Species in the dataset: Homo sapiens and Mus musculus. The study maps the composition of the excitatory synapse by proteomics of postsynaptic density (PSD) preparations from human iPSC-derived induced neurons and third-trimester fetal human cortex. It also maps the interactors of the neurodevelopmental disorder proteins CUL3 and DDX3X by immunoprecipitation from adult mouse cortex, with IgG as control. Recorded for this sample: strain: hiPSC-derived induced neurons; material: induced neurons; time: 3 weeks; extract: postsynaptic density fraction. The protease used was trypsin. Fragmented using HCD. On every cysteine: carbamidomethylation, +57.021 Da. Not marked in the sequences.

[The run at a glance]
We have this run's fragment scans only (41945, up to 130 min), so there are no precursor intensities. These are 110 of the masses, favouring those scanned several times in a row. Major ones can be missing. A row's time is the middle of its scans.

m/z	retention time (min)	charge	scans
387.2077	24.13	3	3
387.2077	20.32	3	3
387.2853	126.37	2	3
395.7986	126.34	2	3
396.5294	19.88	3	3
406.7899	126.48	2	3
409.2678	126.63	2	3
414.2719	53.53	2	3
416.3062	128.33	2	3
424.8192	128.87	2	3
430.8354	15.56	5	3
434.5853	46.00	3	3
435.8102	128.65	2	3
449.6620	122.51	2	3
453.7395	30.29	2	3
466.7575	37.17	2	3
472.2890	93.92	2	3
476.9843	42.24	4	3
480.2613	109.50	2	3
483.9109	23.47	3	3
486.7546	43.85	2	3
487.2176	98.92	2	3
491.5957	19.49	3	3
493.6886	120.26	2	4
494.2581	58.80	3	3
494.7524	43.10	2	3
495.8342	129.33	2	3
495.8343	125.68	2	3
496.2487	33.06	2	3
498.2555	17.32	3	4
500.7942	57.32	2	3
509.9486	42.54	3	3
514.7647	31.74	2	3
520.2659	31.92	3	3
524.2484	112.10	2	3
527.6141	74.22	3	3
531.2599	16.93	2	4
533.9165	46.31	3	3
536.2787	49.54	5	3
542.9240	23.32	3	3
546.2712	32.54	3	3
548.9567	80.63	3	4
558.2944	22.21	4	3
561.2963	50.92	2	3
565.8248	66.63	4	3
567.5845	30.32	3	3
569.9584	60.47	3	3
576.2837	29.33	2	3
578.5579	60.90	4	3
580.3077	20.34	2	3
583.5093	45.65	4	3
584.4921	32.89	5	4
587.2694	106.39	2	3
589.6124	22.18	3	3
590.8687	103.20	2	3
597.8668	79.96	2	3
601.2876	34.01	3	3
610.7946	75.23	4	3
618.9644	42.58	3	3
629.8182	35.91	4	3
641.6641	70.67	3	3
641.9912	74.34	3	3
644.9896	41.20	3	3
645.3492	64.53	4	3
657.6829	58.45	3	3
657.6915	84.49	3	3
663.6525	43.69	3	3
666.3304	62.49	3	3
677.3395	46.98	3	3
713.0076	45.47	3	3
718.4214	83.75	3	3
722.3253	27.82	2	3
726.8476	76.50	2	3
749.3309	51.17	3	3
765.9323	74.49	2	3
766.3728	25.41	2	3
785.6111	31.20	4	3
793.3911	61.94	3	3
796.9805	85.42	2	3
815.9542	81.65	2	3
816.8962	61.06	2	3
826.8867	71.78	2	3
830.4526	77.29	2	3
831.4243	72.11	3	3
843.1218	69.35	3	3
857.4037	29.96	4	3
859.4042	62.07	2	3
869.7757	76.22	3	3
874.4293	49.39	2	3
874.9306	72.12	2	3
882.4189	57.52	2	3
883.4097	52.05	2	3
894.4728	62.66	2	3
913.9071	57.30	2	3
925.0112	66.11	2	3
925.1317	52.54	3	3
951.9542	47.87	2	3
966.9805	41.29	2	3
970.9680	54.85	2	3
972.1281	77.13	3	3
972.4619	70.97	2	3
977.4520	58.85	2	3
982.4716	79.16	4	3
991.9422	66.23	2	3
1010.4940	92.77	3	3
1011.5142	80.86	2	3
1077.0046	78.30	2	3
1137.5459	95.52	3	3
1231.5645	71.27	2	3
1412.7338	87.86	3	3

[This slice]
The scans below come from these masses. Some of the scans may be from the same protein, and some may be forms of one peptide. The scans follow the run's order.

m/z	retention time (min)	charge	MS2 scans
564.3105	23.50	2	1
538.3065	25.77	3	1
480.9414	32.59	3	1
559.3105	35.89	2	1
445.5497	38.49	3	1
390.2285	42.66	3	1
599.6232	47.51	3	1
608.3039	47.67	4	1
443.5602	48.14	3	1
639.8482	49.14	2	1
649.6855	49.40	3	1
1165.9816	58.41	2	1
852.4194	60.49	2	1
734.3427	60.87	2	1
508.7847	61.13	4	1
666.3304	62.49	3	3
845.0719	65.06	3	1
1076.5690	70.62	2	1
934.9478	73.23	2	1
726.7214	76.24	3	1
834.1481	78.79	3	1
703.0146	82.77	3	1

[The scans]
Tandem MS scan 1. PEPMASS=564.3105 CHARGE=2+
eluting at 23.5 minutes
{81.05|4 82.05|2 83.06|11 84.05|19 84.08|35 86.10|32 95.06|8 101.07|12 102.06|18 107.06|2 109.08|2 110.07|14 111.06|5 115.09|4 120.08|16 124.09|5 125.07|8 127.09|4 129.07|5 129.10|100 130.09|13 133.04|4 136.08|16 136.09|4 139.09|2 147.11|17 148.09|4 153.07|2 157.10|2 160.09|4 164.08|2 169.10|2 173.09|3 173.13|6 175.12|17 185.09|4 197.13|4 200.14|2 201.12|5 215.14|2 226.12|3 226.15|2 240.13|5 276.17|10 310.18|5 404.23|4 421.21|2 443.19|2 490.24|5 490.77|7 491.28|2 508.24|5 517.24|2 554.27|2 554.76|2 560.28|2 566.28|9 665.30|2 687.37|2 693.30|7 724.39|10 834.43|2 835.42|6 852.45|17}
Annotated peaks: 147.11 y(1) +K; 310.18 y(2) +Y; 724.39 y(6); 852.45 y(7) +Q; 490.77 y(8)++ +K; 276.17 b(2) +FK; 404.23 b(3) +Q; 129.10 y(1)-H2O; 130.09 y(1)-NH3; 834.43 y(7)-H2O; 835.42 y(7)-NH3; 84.05 imm E-H2O; 84.08 imm K-NH3; 86.10 imm L/I; 101.07 imm Q; 102.06 imm E; 120.08 imm F; 136.08 imm Y
First choice: FKQAETLYK
Assignment confidence: confident

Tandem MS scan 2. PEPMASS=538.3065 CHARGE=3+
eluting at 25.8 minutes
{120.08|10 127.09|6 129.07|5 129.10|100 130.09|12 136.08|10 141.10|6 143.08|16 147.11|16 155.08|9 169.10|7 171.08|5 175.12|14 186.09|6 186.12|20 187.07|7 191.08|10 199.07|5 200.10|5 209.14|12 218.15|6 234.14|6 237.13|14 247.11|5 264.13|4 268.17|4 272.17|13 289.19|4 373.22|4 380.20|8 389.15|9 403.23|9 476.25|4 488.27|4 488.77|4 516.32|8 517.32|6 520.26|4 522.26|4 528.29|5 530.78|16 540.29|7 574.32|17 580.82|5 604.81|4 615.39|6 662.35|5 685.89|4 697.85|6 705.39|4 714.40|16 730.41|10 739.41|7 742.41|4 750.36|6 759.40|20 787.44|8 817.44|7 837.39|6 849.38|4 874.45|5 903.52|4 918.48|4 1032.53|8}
Annotated peaks: 147.11 y(1) +K; 218.15 y(2) +A; 289.19 y(3) +A; 403.23 y(4) +N; 516.32 y(5) +I; 730.41 y(7) +DV; 817.44 y(8) +S; 918.48 y(9) +T; 1032.53 y(10) +N; 580.82 y(11)++ +K; 685.89 y(13)++ +PL; 714.40 y(14)++ +G; 186.12 b(2) +GK; 129.10 y(1)-H2O; 130.09 y(1)-NH3; 705.39 y(14)-H2O++; 169.10 b(2)-NH3; 268.17 internal GPL
First choice: GKGPLKNTSDVINAAK
Assignment confidence: confident

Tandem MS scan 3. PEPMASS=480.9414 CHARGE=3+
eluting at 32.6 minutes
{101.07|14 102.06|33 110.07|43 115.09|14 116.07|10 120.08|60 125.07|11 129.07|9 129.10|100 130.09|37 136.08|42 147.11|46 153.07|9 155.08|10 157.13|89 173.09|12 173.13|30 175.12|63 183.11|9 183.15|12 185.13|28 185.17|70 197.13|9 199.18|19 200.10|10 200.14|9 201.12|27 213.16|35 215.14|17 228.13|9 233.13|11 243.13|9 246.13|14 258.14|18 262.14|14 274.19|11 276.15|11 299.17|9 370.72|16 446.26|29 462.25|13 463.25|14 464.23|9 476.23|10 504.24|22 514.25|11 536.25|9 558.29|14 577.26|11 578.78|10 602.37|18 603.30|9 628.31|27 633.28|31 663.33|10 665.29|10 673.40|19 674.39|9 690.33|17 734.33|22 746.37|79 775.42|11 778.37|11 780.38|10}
Annotated peaks: 147.11 y(1) +K; 262.14 y(2) +D; 446.26 y(4) +AI; 673.40 y(6) +NI; 258.14 b(2) +KE; 558.29 b(5) +KGD; 129.10 y(1)-H2O; 130.09 y(1)-NH3; 102.06 imm E
First choice: KEKGDPLNIAIDK
Assignment confidence: fairly confident

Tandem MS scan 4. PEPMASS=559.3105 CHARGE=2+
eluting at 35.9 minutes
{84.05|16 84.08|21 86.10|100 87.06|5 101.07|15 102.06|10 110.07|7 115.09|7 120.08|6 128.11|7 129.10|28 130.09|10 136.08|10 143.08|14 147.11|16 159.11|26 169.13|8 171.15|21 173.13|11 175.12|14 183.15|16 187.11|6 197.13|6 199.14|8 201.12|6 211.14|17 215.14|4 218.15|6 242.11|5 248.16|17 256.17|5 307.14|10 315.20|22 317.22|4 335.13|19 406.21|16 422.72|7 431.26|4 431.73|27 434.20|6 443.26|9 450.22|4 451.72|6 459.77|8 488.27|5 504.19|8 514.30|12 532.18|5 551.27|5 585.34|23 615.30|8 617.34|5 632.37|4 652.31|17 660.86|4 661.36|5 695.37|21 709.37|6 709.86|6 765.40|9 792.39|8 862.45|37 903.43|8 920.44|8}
Annotated peaks: 147.11 y(1) +K; 248.16 y(2) +T; 450.22 y(4) +SD; 551.27 y(5) +T; 652.31 y(6) +T; 765.40 y(7) +L; 862.45 y(8) +P; 431.73 y(8)++; 488.27 y(9)++ +L; 143.08 b(2) +AA; 256.17 b(3) +L; 129.10 y(1)-H2O; 130.09 y(1)-NH3; 422.72 y(8)-H2O++; 115.09 a(2); 615.30 internal PLTTSD; 84.08 imm K-NH3; 86.10 imm L/I
First choice: AALPLTTSDTK
Assignment confidence: confident

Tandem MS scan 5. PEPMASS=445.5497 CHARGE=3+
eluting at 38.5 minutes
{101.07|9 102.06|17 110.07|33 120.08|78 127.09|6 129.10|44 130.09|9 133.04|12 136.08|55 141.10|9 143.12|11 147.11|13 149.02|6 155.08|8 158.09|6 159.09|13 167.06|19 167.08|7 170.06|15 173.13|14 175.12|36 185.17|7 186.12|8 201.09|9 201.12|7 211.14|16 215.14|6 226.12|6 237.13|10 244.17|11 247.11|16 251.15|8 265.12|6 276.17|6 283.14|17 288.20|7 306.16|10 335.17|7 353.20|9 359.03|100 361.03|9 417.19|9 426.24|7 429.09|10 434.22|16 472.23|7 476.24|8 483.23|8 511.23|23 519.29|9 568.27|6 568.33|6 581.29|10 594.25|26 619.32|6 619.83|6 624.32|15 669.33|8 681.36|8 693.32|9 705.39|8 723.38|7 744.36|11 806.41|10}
Annotated peaks: 175.12 y(1) +R; 306.16 y(2) +M; 434.22 y(3) +Q; 594.25 y(4) +C; 693.32 y(5) +V; 806.41 y(6) +L; 472.23 y(7)++ +H; 158.09 y(1)-NH3; 417.19 y(3)-NH3; 511.23 b(4)-H2O; 624.32 b(5)-H2O; 723.38 b(6)-H2O; 102.06 a(1); 265.12 a(2); 101.07 imm Q; 110.07 imm H; 133.04 imm C(cam); 136.08 imm Y
First choice: EYVHLVCQMR
Assignment confidence: confident

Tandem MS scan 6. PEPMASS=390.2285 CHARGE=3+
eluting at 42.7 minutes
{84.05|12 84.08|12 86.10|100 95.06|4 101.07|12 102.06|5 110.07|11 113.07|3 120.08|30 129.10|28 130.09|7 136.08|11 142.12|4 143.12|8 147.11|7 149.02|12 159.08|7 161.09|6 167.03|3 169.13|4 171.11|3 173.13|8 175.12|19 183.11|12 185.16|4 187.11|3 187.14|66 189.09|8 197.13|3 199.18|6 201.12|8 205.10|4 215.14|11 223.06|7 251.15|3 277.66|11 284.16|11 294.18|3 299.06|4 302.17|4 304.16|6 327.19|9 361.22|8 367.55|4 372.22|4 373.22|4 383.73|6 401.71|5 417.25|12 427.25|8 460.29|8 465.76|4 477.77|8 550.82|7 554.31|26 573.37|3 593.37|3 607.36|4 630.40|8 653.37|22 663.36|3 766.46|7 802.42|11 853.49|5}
Annotated peaks: 175.12 y(1) +R; 304.16 y(2) +E; 417.25 y(3) +L; 554.31 y(4) +H; 277.66 y(4)++; 653.37 y(5) +V; 327.19 y(5)++; 766.46 y(6) +I; 383.73 y(6)++; 853.49 y(7) +S; 427.25 y(7)++; 477.77 y(8)++ +T; 215.14 b(2) +TL; 197.13 b(2)-H2O; 187.14 a(2); 161.09 internal TS-CO; 173.13 internal SI-CO; 183.11 internal SI-H2O; 189.09 internal TS; 201.12 internal SI; 251.15 internal HL; 284.16 internal LTS-H2O; 302.17 internal LTS; 84.05 imm E-H2O; 86.10 imm L/I; 102.06 imm E; 110.07 imm H
First choice: TLTSIVHLER
Assignment confidence: confident

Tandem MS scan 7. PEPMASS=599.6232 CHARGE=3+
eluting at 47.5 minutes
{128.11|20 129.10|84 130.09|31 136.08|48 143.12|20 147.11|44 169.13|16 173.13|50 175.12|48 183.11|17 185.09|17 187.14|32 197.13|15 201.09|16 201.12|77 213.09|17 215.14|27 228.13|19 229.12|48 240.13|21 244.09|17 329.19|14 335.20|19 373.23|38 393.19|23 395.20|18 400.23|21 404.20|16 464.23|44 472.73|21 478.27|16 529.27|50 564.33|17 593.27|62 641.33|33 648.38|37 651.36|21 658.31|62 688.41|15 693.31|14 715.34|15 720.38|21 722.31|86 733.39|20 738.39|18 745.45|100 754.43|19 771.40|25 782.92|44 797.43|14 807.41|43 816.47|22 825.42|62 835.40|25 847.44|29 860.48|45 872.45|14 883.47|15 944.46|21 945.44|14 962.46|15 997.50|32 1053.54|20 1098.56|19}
Annotated peaks: 175.12 y(1) +R; 393.19 y(3) +AM[Oxidation]; 464.23 y(4) +A; 593.27 y(5) +E; 722.31 y(6) +E; 835.40 y(7) +L; 962.46 b(9); 400.23 y(4)-CH4SO; 771.40 y(7)-CH4SO; 872.45 y(8)-CH4SO; 715.34 b(7)-NH3; 944.46 b(9)-H2O; 945.44 b(9)-NH3; 472.73 b(9)-H2O++; 529.27 b(10)-H2O++; 658.31 b(12)-H2O++
First choice: QGKFEAAETLEEAAM[Oxidation]R
Assignment confidence: fairly confident
Likely also present: GGPRPVSSSIDPSLLSTK, charge 3, m/z 600.00; its peaks: 147.11 y(1); 335.20 y(3); 651.36 b(7); 738.39 b(8); 745.45 y(7); 825.42 b(9); 860.48 y(8); 1053.54 b(11)

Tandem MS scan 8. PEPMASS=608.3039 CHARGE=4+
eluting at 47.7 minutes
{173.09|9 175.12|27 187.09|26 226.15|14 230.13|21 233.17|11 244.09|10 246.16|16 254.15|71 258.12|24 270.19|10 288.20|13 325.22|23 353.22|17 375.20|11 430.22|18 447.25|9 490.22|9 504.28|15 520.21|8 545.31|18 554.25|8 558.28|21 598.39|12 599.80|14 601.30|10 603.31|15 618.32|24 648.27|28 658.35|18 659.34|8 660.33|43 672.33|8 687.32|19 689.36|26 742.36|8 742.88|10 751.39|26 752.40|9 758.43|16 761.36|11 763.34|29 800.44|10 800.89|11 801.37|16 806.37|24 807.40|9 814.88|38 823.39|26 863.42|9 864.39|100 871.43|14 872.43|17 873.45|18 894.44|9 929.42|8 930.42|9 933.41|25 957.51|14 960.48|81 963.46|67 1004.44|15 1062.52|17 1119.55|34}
Annotated peaks: 504.28 y(4); 618.32 y(5) +N; 689.36 y(6) +A; 658.35 y(11)++; 751.39 y(12)++ +W; 270.19 b(2) +RL; 430.22 b(3) +C; 558.28 b(4) +Q; 687.32 b(5) +E; 801.37 b(6) +N; 814.88 b(12)++; 871.43 b(13)++ +L; 601.30 y(5)-NH3; 672.33 y(6)-NH3; 742.88 y(12)-NH3++; 806.37 b(12)-NH3++
First choice: RLCQENQWLRDELANTQQK
Assignment confidence: confident

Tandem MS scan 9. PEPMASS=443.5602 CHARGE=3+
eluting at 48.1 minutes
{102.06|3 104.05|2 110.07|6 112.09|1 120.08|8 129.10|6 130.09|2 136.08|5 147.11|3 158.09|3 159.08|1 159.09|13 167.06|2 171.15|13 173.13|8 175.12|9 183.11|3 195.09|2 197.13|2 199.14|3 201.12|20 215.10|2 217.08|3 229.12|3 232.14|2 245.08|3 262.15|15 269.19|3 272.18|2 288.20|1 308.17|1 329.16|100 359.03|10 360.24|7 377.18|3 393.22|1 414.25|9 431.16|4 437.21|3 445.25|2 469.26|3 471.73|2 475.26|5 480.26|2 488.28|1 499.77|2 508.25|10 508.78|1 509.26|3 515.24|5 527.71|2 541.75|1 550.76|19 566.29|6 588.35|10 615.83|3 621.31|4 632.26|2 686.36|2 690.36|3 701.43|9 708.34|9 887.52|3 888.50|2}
Annotated peaks: 175.12 y(1) +R; 262.15 y(2) +S; 377.18 y(3) +D; 708.34 y(6) +SIM; 195.09 b(2) +HG; 308.17 b(3) +L; 437.21 b(4) +E; 508.25 b(5) +A; 158.09 y(1)-NH3; 690.36 b(7)-H2O; 480.26 a(5); 102.06 imm E; 104.05 imm M; 110.07 imm H; 112.09 imm R-NH3
First choice: HGLEAISIMDSR
Assignment confidence: confident
Likely also present: VVDEWLLDKGR, charge 3, m/z 443.91; its peaks: 199.14 b(2); 232.14 y(2); 360.24 y(3); 475.26 y(4); 588.35 y(5); 701.43 y(6); 887.52 y(7)

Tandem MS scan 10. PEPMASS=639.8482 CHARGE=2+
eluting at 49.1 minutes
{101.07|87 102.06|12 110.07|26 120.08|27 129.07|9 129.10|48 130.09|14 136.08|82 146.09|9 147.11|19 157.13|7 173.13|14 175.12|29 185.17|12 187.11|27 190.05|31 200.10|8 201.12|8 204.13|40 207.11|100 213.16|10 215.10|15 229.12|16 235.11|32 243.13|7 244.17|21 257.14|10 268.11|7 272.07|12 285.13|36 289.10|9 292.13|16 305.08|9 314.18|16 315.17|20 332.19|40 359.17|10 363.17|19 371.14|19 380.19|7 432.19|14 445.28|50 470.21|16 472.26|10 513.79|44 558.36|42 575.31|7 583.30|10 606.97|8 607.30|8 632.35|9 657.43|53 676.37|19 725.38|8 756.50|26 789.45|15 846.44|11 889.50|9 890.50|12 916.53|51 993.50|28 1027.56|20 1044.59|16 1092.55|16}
Annotated peaks: 147.11 y(1) +K; 204.13 y(2) +G; 332.19 y(3) +Q; 445.28 y(4) +L; 558.36 y(5) +L; 657.43 y(6) +V; 756.50 y(7) +V; 916.53 y(8) +C; 1044.59 y(9) +Q; 235.11 b(2) +AY; 363.17 b(3) +Q; 129.10 y(1)-H2O; 130.09 y(1)-NH3; 187.11 y(2)-NH3; 314.18 y(3)-H2O; 315.17 y(3)-NH3; 1027.56 y(9)-NH3; 207.11 a(2); 185.17 internal VL-CO; 213.16 internal VL; 289.10 internal QC; 292.13 internal YQ; 359.17 internal CVV; 472.26 internal CVVL; 101.07 imm Q; 136.08 imm Y
First choice: AYQCVVLLQGK
Assignment confidence: confident

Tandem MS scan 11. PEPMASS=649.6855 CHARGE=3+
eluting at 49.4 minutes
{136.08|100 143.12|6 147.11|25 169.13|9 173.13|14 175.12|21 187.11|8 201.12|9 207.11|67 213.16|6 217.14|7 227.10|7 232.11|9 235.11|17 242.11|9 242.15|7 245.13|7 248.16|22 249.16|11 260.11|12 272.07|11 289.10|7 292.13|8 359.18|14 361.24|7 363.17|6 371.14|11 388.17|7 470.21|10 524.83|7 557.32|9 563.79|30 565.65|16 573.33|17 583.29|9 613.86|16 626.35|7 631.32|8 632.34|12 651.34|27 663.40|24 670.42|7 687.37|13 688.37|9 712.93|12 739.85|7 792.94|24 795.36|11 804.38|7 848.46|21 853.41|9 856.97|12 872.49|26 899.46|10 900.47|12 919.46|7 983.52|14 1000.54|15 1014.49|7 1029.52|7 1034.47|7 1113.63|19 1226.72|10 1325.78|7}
Relative to scan 10, this peptide measures about 668.35 Da heavier. Recurring here: scan 10's b(2), b(3) and y(1). Moved by the same mass: scan 10's y(2) to 872.49 (y(8) here), y(3) to 1000.54 (y(9) here), y(4) to 1113.63 (y(10) here), y(5) to 1226.72 (y(11) here), y(6) to 1325.78 (y(12) here).
Annotated peaks: 147.11 y(1) +K; 248.16 y(2) +T; 361.24 y(3) +I; 573.33 y(5) +PD; 687.37 y(6) +N; 872.49 y(8) +GK; 1000.54 y(9) +Q; 1113.63 y(10) +L; 557.32 y(10)++; 1226.72 y(11) +L; 613.86 y(11)++; 1325.78 y(12) +V; 663.40 y(12)++; 712.93 y(13)++ +V; 792.94 y(14)++ +C; 856.97 y(15)++ +Q; 235.11 b(2) +AY; 363.17 b(3) +Q; 983.52 y(9)-NH3; 848.46 y(15)-NH3++; 207.11 a(2); 213.16 internal VL; 232.11 internal CV-CO; 242.15 internal LQ; 260.11 internal CV; 289.10 internal QC; 292.13 internal YQ; 359.18 internal CVV; 388.17 internal QCV; 136.08 imm Y
First choice: AYQCVVLLQGKNPDITK
Assignment confidence: confident

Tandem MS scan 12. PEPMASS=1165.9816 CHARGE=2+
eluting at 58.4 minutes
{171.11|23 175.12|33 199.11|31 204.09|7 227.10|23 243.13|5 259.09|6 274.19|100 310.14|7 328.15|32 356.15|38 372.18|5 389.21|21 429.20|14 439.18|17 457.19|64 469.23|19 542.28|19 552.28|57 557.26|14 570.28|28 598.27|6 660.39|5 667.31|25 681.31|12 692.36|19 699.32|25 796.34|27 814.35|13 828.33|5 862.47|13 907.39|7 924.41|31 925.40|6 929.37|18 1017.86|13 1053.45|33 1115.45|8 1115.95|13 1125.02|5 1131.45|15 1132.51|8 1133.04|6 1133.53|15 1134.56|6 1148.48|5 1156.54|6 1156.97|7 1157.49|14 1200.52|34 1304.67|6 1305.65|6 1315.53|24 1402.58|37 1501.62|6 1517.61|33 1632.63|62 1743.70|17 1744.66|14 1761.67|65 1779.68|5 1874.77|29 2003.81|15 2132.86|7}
Annotated peaks: 175.12 y(1) +R; 274.19 y(2) +V; 389.21 y(3) +D; 552.28 y(4) +Y; 667.31 y(5) +D; 796.34 y(6) +E; 924.41 y(7) +Q; 1053.45 y(8) +E; 1200.52 y(9) +F; 1315.53 y(10) +D; 1402.58 y(11) +S; 1517.61 y(12) +D; 1632.63 y(13) +D; 1761.67 y(14) +E; 1874.77 y(15) +L; 2003.81 y(16) +E; 2132.86 y(17) +E; 1115.45 y(18)++ +P; 199.11 b(2) +TP; 328.15 b(3) +E; 457.19 b(4) +E; 570.28 b(5) +L; 699.32 b(6) +E; 814.35 b(7) +D; 929.37 b(8) +D; 1131.45 b(10) +SD; 1779.68 b(15); 1744.66 y(14)-NH3; 310.14 b(3)-H2O; 439.18 b(4)-H2O; 681.31 b(6)-H2O; 171.11 a(2); 429.20 a(4); 542.28 a(5); 1156.97 p-H2O++; 227.10 internal PE; 243.13 internal EL; 259.09 internal EE; 356.15 internal PEE; 469.23 internal PEEL; 598.27 internal PEELE; 1115.95 y(18)++ M+1
First choice: TPEELEDDSDFEQEDYDVR
Assignment confidence: confident

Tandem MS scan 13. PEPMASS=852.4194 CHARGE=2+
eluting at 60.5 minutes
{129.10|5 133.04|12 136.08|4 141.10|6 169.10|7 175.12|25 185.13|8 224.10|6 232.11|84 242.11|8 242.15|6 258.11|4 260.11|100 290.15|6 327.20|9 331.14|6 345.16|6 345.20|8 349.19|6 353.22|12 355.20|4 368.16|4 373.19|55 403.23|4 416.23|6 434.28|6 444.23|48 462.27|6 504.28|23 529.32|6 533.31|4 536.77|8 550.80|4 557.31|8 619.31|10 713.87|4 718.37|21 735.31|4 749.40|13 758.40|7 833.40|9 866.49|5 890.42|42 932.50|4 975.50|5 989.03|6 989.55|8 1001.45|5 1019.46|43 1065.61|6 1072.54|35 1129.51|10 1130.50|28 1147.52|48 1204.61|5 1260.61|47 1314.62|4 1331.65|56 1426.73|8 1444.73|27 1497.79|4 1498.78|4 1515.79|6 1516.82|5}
Annotated peaks: 175.12 y(1) +R; 290.15 y(2) +D; 403.23 y(3) +L; 504.28 y(4) +T; 619.31 y(5) +D; 718.37 y(6) +V; 833.40 y(7) +D; 890.42 y(8) +G; 1019.46 y(9) +E; 1147.52 y(10) +Q; 1260.61 y(11) +L; 1331.65 y(12) +A; 1444.73 y(13) +I; 260.11 b(2) +CV; 373.19 b(3) +I; 444.23 b(4) +A; 557.31 b(5) +L; 1001.45 y(9)-H2O; 1129.51 y(10)-H2O; 1130.50 y(10)-NH3; 1314.62 y(12)-NH3; 1426.73 y(13)-H2O; 713.87 y(13)-H2O++; 133.04 a(1); 232.11 a(2); 345.20 a(3); 416.23 a(4); 529.32 a(5); 185.13 internal IA; 242.15 internal LQ; 258.11 internal QE
First choice: CVIALQEGDVDTLDR
Assignment confidence: confident

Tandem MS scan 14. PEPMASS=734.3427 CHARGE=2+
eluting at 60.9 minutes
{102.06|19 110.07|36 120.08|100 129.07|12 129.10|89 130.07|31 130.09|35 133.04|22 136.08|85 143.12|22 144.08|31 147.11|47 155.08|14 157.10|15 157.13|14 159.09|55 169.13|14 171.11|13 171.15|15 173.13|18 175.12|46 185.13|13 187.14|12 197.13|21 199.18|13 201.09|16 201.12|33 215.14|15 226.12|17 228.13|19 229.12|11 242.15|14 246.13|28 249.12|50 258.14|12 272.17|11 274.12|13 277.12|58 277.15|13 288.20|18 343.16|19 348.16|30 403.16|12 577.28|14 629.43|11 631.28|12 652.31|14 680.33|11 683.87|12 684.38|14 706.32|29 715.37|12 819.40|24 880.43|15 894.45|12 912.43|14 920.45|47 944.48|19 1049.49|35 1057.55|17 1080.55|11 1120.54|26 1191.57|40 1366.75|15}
Annotated peaks: 175.12 y(1) +R; 577.28 y(5); 706.32 y(6) +E; 819.40 y(7) +L; 920.45 y(8) +T; 1049.49 y(9) +E; 1120.54 y(10) +A; 1191.57 y(11) +A; 277.12 b(2) +FE; 348.16 b(3) +A; 631.28 b(6)-H2O; 249.12 a(2); 274.12 internal AAM; 403.16 internal EAAM; 102.06 imm E; 120.08 imm F
First choice: FEAAETLEEAAMR
Assignment confidence: confident

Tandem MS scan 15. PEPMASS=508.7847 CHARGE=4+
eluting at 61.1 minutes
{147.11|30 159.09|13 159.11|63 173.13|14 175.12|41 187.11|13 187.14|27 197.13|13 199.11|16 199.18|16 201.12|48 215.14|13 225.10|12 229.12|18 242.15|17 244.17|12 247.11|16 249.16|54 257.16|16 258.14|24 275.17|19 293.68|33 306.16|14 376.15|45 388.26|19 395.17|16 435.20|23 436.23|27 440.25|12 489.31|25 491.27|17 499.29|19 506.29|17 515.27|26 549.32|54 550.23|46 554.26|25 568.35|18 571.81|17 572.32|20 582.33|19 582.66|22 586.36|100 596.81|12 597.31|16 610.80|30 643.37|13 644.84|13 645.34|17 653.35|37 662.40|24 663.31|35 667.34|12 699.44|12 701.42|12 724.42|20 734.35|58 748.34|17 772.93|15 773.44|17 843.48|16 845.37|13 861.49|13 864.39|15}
Annotated peaks: 147.11 y(1) +K; 275.17 y(2) +Q; 388.26 y(3) +I; 586.36 y(5) +PT; 293.68 y(5)++; 699.44 y(6) +L; 864.39 b(7); 554.26 b(9)++ +KD; 610.80 b(10)++ +L; 667.34 b(11)++ +I; 515.27 b(13)+++ +LP; 257.16 y(2)-H2O; 258.14 y(2)-NH3; 568.35 y(5)-H2O; 249.16 a(2); 440.25 internal PTIQ
First choice: YLSHSEFKDLILPTIQK
Assignment confidence: confident

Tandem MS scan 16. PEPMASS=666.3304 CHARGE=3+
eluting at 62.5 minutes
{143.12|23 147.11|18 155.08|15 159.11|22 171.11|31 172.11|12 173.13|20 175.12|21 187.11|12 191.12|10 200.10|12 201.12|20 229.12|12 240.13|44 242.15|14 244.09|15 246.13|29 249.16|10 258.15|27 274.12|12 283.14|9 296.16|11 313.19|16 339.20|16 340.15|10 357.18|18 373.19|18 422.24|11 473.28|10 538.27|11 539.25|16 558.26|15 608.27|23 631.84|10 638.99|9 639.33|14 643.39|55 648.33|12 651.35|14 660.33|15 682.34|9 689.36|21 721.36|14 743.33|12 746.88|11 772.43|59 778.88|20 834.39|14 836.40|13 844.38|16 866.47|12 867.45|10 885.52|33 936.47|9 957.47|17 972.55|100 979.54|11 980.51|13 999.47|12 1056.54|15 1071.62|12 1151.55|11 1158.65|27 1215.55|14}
Annotated peaks: 147.11 y(1) +K; 689.36 y(6); 836.40 y(7) +M[Oxidation]; 999.47 y(8) +Y; 1215.55 y(10) +SE; 608.27 y(10)++; 721.36 y(12)++ +LL; 778.88 y(13)++ +D; 200.10 b(2) +QA; 313.19 b(3) +L; 1151.55 y(10)-CH4SO; 746.88 y(13)-CH4SO++; 834.39 y(14)-NH3++; 296.16 b(3)-NH3; 538.27 b(5)-H2O; 539.25 b(5)-NH3; 651.35 b(6)-H2O; 980.51 b(9)-H2O; 172.11 a(2); 660.33 p-H2O+++; 357.18 internal LQD
First choice: QALQDLLSEYM[Oxidation]NNTGRK
Assignment confidence: confident
Likely also present: VASVSLEGLNLAR, charge 2, m/z 664.88; its peaks: 171.11 b(2); 175.12 y(1); 258.15 b(3); 473.28 y(4); 643.39 y(6); 772.43 y(7); 885.52 y(8); 972.55 y(9); 1071.62 y(10); 1158.65 y(11)

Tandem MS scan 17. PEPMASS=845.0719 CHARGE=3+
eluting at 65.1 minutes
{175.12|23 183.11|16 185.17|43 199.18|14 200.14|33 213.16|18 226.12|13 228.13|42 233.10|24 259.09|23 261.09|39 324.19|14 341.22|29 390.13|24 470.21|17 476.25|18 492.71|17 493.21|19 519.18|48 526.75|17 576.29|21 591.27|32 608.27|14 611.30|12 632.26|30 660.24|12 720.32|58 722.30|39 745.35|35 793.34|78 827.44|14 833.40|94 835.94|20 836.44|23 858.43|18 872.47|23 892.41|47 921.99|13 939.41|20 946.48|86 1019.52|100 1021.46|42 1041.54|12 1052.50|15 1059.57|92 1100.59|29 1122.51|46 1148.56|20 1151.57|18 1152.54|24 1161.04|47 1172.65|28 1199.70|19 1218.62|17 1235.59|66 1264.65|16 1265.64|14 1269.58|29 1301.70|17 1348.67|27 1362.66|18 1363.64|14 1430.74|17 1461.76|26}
Annotated peaks: 175.12 y(1) +R; 608.27 y(4) +CCI; 722.30 y(5) +N; 793.34 y(6) +A; 892.41 y(7) +V; 1021.46 y(8) +E; 1122.51 y(9) +T; 1269.58 y(10) +F; 1161.04 y(20)++; 213.16 b(2) +VL; 1151.57 b(11); 576.29 b(11)++; 1264.65 b(12) +I; 1019.52 b(10)-NH3; 185.17 a(2); 226.12 internal GPA
First choice: VLGPAACRNPDIFTEVANCCIR
Assignment confidence: fairly confident
Likely also present: MEEEILLLEDQNSK, charge 2, m/z 845.91; its peaks: 261.09 b(2); 390.13 b(3); 476.25 y(4); 519.18 b(4); 591.27 y(5); 632.26 b(5); 720.32 y(6); 745.35 b(6); 833.40 y(7); 858.43 b(7); 946.48 y(8); 1059.57 y(9); 1172.65 y(10); 1301.70 y(11); 1430.74 y(12)

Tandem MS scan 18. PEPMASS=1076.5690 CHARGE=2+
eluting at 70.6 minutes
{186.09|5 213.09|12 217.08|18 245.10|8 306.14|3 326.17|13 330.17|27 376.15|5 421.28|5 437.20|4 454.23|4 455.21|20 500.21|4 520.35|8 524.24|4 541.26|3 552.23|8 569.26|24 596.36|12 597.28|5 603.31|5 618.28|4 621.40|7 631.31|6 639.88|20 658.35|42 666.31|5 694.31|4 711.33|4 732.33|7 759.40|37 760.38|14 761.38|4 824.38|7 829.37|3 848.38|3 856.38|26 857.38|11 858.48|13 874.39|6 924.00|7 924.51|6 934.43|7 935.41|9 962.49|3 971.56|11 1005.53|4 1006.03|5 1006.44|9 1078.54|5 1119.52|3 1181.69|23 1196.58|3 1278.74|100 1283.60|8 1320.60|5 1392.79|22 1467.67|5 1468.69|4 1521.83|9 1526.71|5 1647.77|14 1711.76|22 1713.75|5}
Annotated peaks: 658.35 y(6); 759.40 y(7) +T; 858.48 y(8) +V; 971.56 y(9) +L; 1181.69 y(11) +PL; 1278.74 y(12) +P; 639.88 y(12)++; 1392.79 y(13) +N; 1521.83 y(14) +E; 924.00 y(17)++ +PDL; 1005.53 y(18)++ +Y; 306.14 b(3) +AAY; 631.31 b(6) +PDL; 874.39 b(8) +EN; 500.21 b(5)-H2O; 856.38 b(8)-H2O; 857.38 b(8)-NH3; 603.31 a(6); 213.09 internal PD; 326.17 internal PDL; 376.15 internal YPD; 421.28 internal PPLL; 454.23 internal LENP; 455.21 internal PDLE; 520.35 internal PPLLV; 569.26 internal PDLEN; 621.40 internal PPLLVT; 666.31 internal PDLENP; 1006.03 y(18)++ M+1
First choice: AAYPDLENPPLLVTPSQQAK
Assignment confidence: confident
Likely also present: GQIEEAGWSYVGGWTGQGGSK, charge 2, m/z 1077.50; its peaks: 186.09 b(2); 934.43 y(10); 1196.58 y(12); 1283.60 y(13); 1526.71 y(15)

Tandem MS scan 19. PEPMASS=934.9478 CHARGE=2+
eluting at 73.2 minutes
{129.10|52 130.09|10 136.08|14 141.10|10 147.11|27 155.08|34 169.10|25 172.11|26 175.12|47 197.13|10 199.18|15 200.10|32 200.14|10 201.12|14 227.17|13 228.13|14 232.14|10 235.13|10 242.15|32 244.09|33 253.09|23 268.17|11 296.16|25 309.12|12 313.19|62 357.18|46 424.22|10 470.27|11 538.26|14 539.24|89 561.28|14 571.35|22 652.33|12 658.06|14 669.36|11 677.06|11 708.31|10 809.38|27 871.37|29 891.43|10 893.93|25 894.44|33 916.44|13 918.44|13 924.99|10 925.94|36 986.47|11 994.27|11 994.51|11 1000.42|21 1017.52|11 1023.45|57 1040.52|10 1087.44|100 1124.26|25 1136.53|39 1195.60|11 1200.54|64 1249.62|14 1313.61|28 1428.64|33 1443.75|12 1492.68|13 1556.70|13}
Against scan 16, the neutral mass is about 128.09 Da lighter. Shared peaks include scan 16's b(2) and b(3). Moved by the same mass: that scan's y(6) to 561.28 (y(5) here), y(7) to 708.31 (y(6) here), y(8) to 871.37 (y(7) here), y(10) to 1087.44 (y(9) here).
Annotated peaks: 175.12 y(1) +R; 232.14 y(2) +G; 561.28 y(5) +NNT; 708.31 y(6) +M[Oxidation]; 871.37 y(7) +Y; 1000.42 y(8) +E; 1087.44 y(9) +S; 1200.54 y(10) +L; 1313.61 y(11) +L; 1428.64 y(12) +D; 1556.70 y(13) +Q; 200.10 b(2) +QA; 313.19 b(3) +L; 669.36 b(6) +QDL; 1023.45 y(9)-CH4SO; 1136.53 y(10)-CH4SO; 1249.62 y(11)-CH4SO; 296.16 b(3)-NH3; 424.22 b(4)-NH3; 538.26 b(5)-H2O; 539.24 b(5)-NH3; 652.33 b(6)-NH3; 172.11 a(2); 925.94 p-H2O++; 199.18 internal LL-CO; 201.12 internal LS; 227.17 internal LL; 242.15 internal LQ; 244.09 internal QD; 357.18 internal LQD; 136.08 imm Y
First choice: QALQDLLSEYM[Oxidation]NNTGR
Assignment confidence: confident

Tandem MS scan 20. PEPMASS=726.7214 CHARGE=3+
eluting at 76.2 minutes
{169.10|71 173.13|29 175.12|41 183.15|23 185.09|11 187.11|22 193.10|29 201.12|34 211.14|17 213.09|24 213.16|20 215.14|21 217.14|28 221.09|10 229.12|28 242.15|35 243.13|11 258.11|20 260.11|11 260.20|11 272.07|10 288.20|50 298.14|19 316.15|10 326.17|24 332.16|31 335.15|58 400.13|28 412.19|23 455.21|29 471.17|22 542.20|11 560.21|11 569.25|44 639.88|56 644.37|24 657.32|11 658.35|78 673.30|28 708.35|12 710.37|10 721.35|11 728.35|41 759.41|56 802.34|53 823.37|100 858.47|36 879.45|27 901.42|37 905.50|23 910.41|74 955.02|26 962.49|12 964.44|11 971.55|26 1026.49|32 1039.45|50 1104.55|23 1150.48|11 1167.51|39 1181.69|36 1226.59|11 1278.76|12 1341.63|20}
Annotated peaks: 658.35 y(6); 759.41 y(7) +T; 858.47 y(8) +V; 971.55 y(9) +L; 1181.69 y(11) +PL; 1278.76 y(12) +P; 639.88 y(12)++; 169.10 b(2) +[Delta:H(2)C(2)]-AA; 332.16 b(3) +Y; 657.32 b(6) +PDL; 201.12 y(2)-NH3; 326.17 internal PDL; 455.21 internal PDLE
First choice: [Delta:H(2)C(2)]-AAYPDLENPPLLVTPSQQAK
Assignment confidence: tentative

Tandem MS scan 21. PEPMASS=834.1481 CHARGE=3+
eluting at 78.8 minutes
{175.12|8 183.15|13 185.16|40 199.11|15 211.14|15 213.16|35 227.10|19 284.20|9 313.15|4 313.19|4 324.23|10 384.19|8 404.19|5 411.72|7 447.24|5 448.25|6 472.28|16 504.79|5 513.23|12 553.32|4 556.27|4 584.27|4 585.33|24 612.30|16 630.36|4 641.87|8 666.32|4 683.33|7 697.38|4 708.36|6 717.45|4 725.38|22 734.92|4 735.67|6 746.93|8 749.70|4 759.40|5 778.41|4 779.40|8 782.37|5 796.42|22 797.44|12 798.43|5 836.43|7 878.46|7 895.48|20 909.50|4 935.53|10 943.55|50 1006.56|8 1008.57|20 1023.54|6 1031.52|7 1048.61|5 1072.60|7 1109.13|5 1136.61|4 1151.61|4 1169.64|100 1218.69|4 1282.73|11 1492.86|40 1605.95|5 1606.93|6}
Annotated peaks: 717.45 y(6); 943.55 y(8) +PE; 472.28 y(8)++; 1072.60 y(9) +E; 1169.64 y(10) +P; 585.33 y(10)++; 1282.73 y(11) +L; 641.87 y(11)++; 1492.86 y(13) +PI; 746.93 y(13)++; 1605.95 y(14) +L; 1109.13 y(20)++; 213.16 b(2) +VI; 284.20 b(3) +A; 796.42 b(8); 1008.57 b(10) +VL; 778.41 b(8)-H2O; 779.40 b(8)-NH3; 878.46 b(9)-NH3; 185.16 a(2); 183.15 internal LP-CO; 199.11 internal PT; 211.14 internal LP; 227.10 internal PE; 313.15 internal PTN; 324.23 internal LPI; 384.19 internal APTN; 513.23 internal PTNAE; 556.27 internal PESLE; 612.30 internal PTNAEV
First choice: VIAPTNAEVLPILPEPESLELKK
Assignment confidence: fairly confident

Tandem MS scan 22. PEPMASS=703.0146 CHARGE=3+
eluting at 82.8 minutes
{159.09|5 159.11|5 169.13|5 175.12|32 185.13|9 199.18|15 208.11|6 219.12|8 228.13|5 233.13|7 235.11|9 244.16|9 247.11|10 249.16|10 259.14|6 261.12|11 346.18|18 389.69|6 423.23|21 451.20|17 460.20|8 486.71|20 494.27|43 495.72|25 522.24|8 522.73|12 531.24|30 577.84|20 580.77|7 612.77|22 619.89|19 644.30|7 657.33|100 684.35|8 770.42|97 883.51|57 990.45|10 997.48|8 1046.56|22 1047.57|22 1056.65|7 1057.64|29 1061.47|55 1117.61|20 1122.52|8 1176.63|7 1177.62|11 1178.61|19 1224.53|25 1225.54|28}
Annotated peaks: 175.12 y(1) +R; 423.23 y(3) +FT; 494.27 y(4) +A; 657.33 y(5) +Y; 770.42 y(6) +L; 883.51 y(7) +L; 1046.56 y(8) +Y; 1117.61 y(9) +A; 261.12 b(2) +M[Oxidation]L; 460.20 b(8)++; 495.72 b(9)++ +A; 1061.47 b(10) +A; 531.24 b(10)++; 1224.53 b(11) +Y; 612.77 b(11)++; 259.14 y(2)-NH3; 451.20 b(8)-H2O++; 486.71 b(9)-H2O++; 522.24 b(10)-H2O++; 522.73 b(10)-NH3++; 233.13 a(2); 235.11 internal AY; 1047.57 y(8) M+1; 1225.54 b(11) M+1
First choice: M[Oxidation]LDDRGNTAAYLLYAFTR
Assignment confidence: confident

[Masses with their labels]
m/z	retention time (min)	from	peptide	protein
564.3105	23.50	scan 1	FKQAETLYK	KLC1
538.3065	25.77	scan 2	GKGPLKNTSDVINAAK	CTNNA2
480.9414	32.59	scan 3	KEKGDPLNIAIDK	CTNNA2
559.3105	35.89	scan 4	AALPLTTSDTK	HUWE1
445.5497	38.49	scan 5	EYVHLVCQMR	HUWE1
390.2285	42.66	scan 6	TLTSIVHLER	HUWE1
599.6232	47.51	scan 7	QGKFEAAETLEEAAM[Oxidation]R	KLC1
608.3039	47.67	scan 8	RLCQENQWLRDELANTQQK	KLC1
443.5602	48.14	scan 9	HGLEAISIMDSR	VARS1
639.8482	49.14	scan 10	AYQCVVLLQGK	RARS1
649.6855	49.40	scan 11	AYQCVVLLQGKNPDITK	RARS1
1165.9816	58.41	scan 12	TPEELEDDSDFEQEDYDVR	CTNNA2
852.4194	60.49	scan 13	CVIALQEGDVDTLDR	CTNNA2
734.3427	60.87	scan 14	FEAAETLEEAAMR	KLC1
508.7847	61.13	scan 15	YLSHSEFKDLILPTIQK	GCN1
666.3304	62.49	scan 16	QALQDLLSEYM[Oxidation]NNTGRK	CTNNA2
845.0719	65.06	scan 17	VLGPAACRNPDIFTEVANCCIR	HUWE1
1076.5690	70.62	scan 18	AAYPDLENPPLLVTPSQQAK	RARS1
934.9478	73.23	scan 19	QALQDLLSEYM[Oxidation]NNTGR	CTNNA2
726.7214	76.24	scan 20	[Delta:H(2)C(2)]-AAYPDLENPPLLVTPSQQAK (only a guess)	RARS1, if the peptide is right
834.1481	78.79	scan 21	VIAPTNAEVLPILPEPESLELKK	MADD
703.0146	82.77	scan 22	M[Oxidation]LDDRGNTAAYLLYAFTR	RARS1

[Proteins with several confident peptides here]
- Scans 1, 7, 8 and 14: 4 peptides of Kinesin light chain 1 (KLC1, Q07866). These scans cover residues 112-130, 397-405 and 477-492 of its 573 residues.
- Scans 2, 3, 12, 13, 16 and 19: 6 peptides of Catenin alpha-2 (CTNNA2, P26232). These scans cover residues 340-368, 524-538, 632-650 and 731-746 of its 953 residues.
- Scans 4, 5, 6 and 17: 4 peptides of E3 ubiquitin-protein ligase HUWE1 (HUWE1, Q7Z6Z7). These scans cover residues 330-339, 1498-1508, 1873-1894 and 4205-4214 of its 4374 residues.
- Scans 10, 11, 18 and 22: 4 peptides of Arginine--tRNA ligase, cytoplasmic (RARS1, P54136). These scans cover residues 90-109, 290-306 and 523-540 of its 660 residues. Scan 20 may belong here too.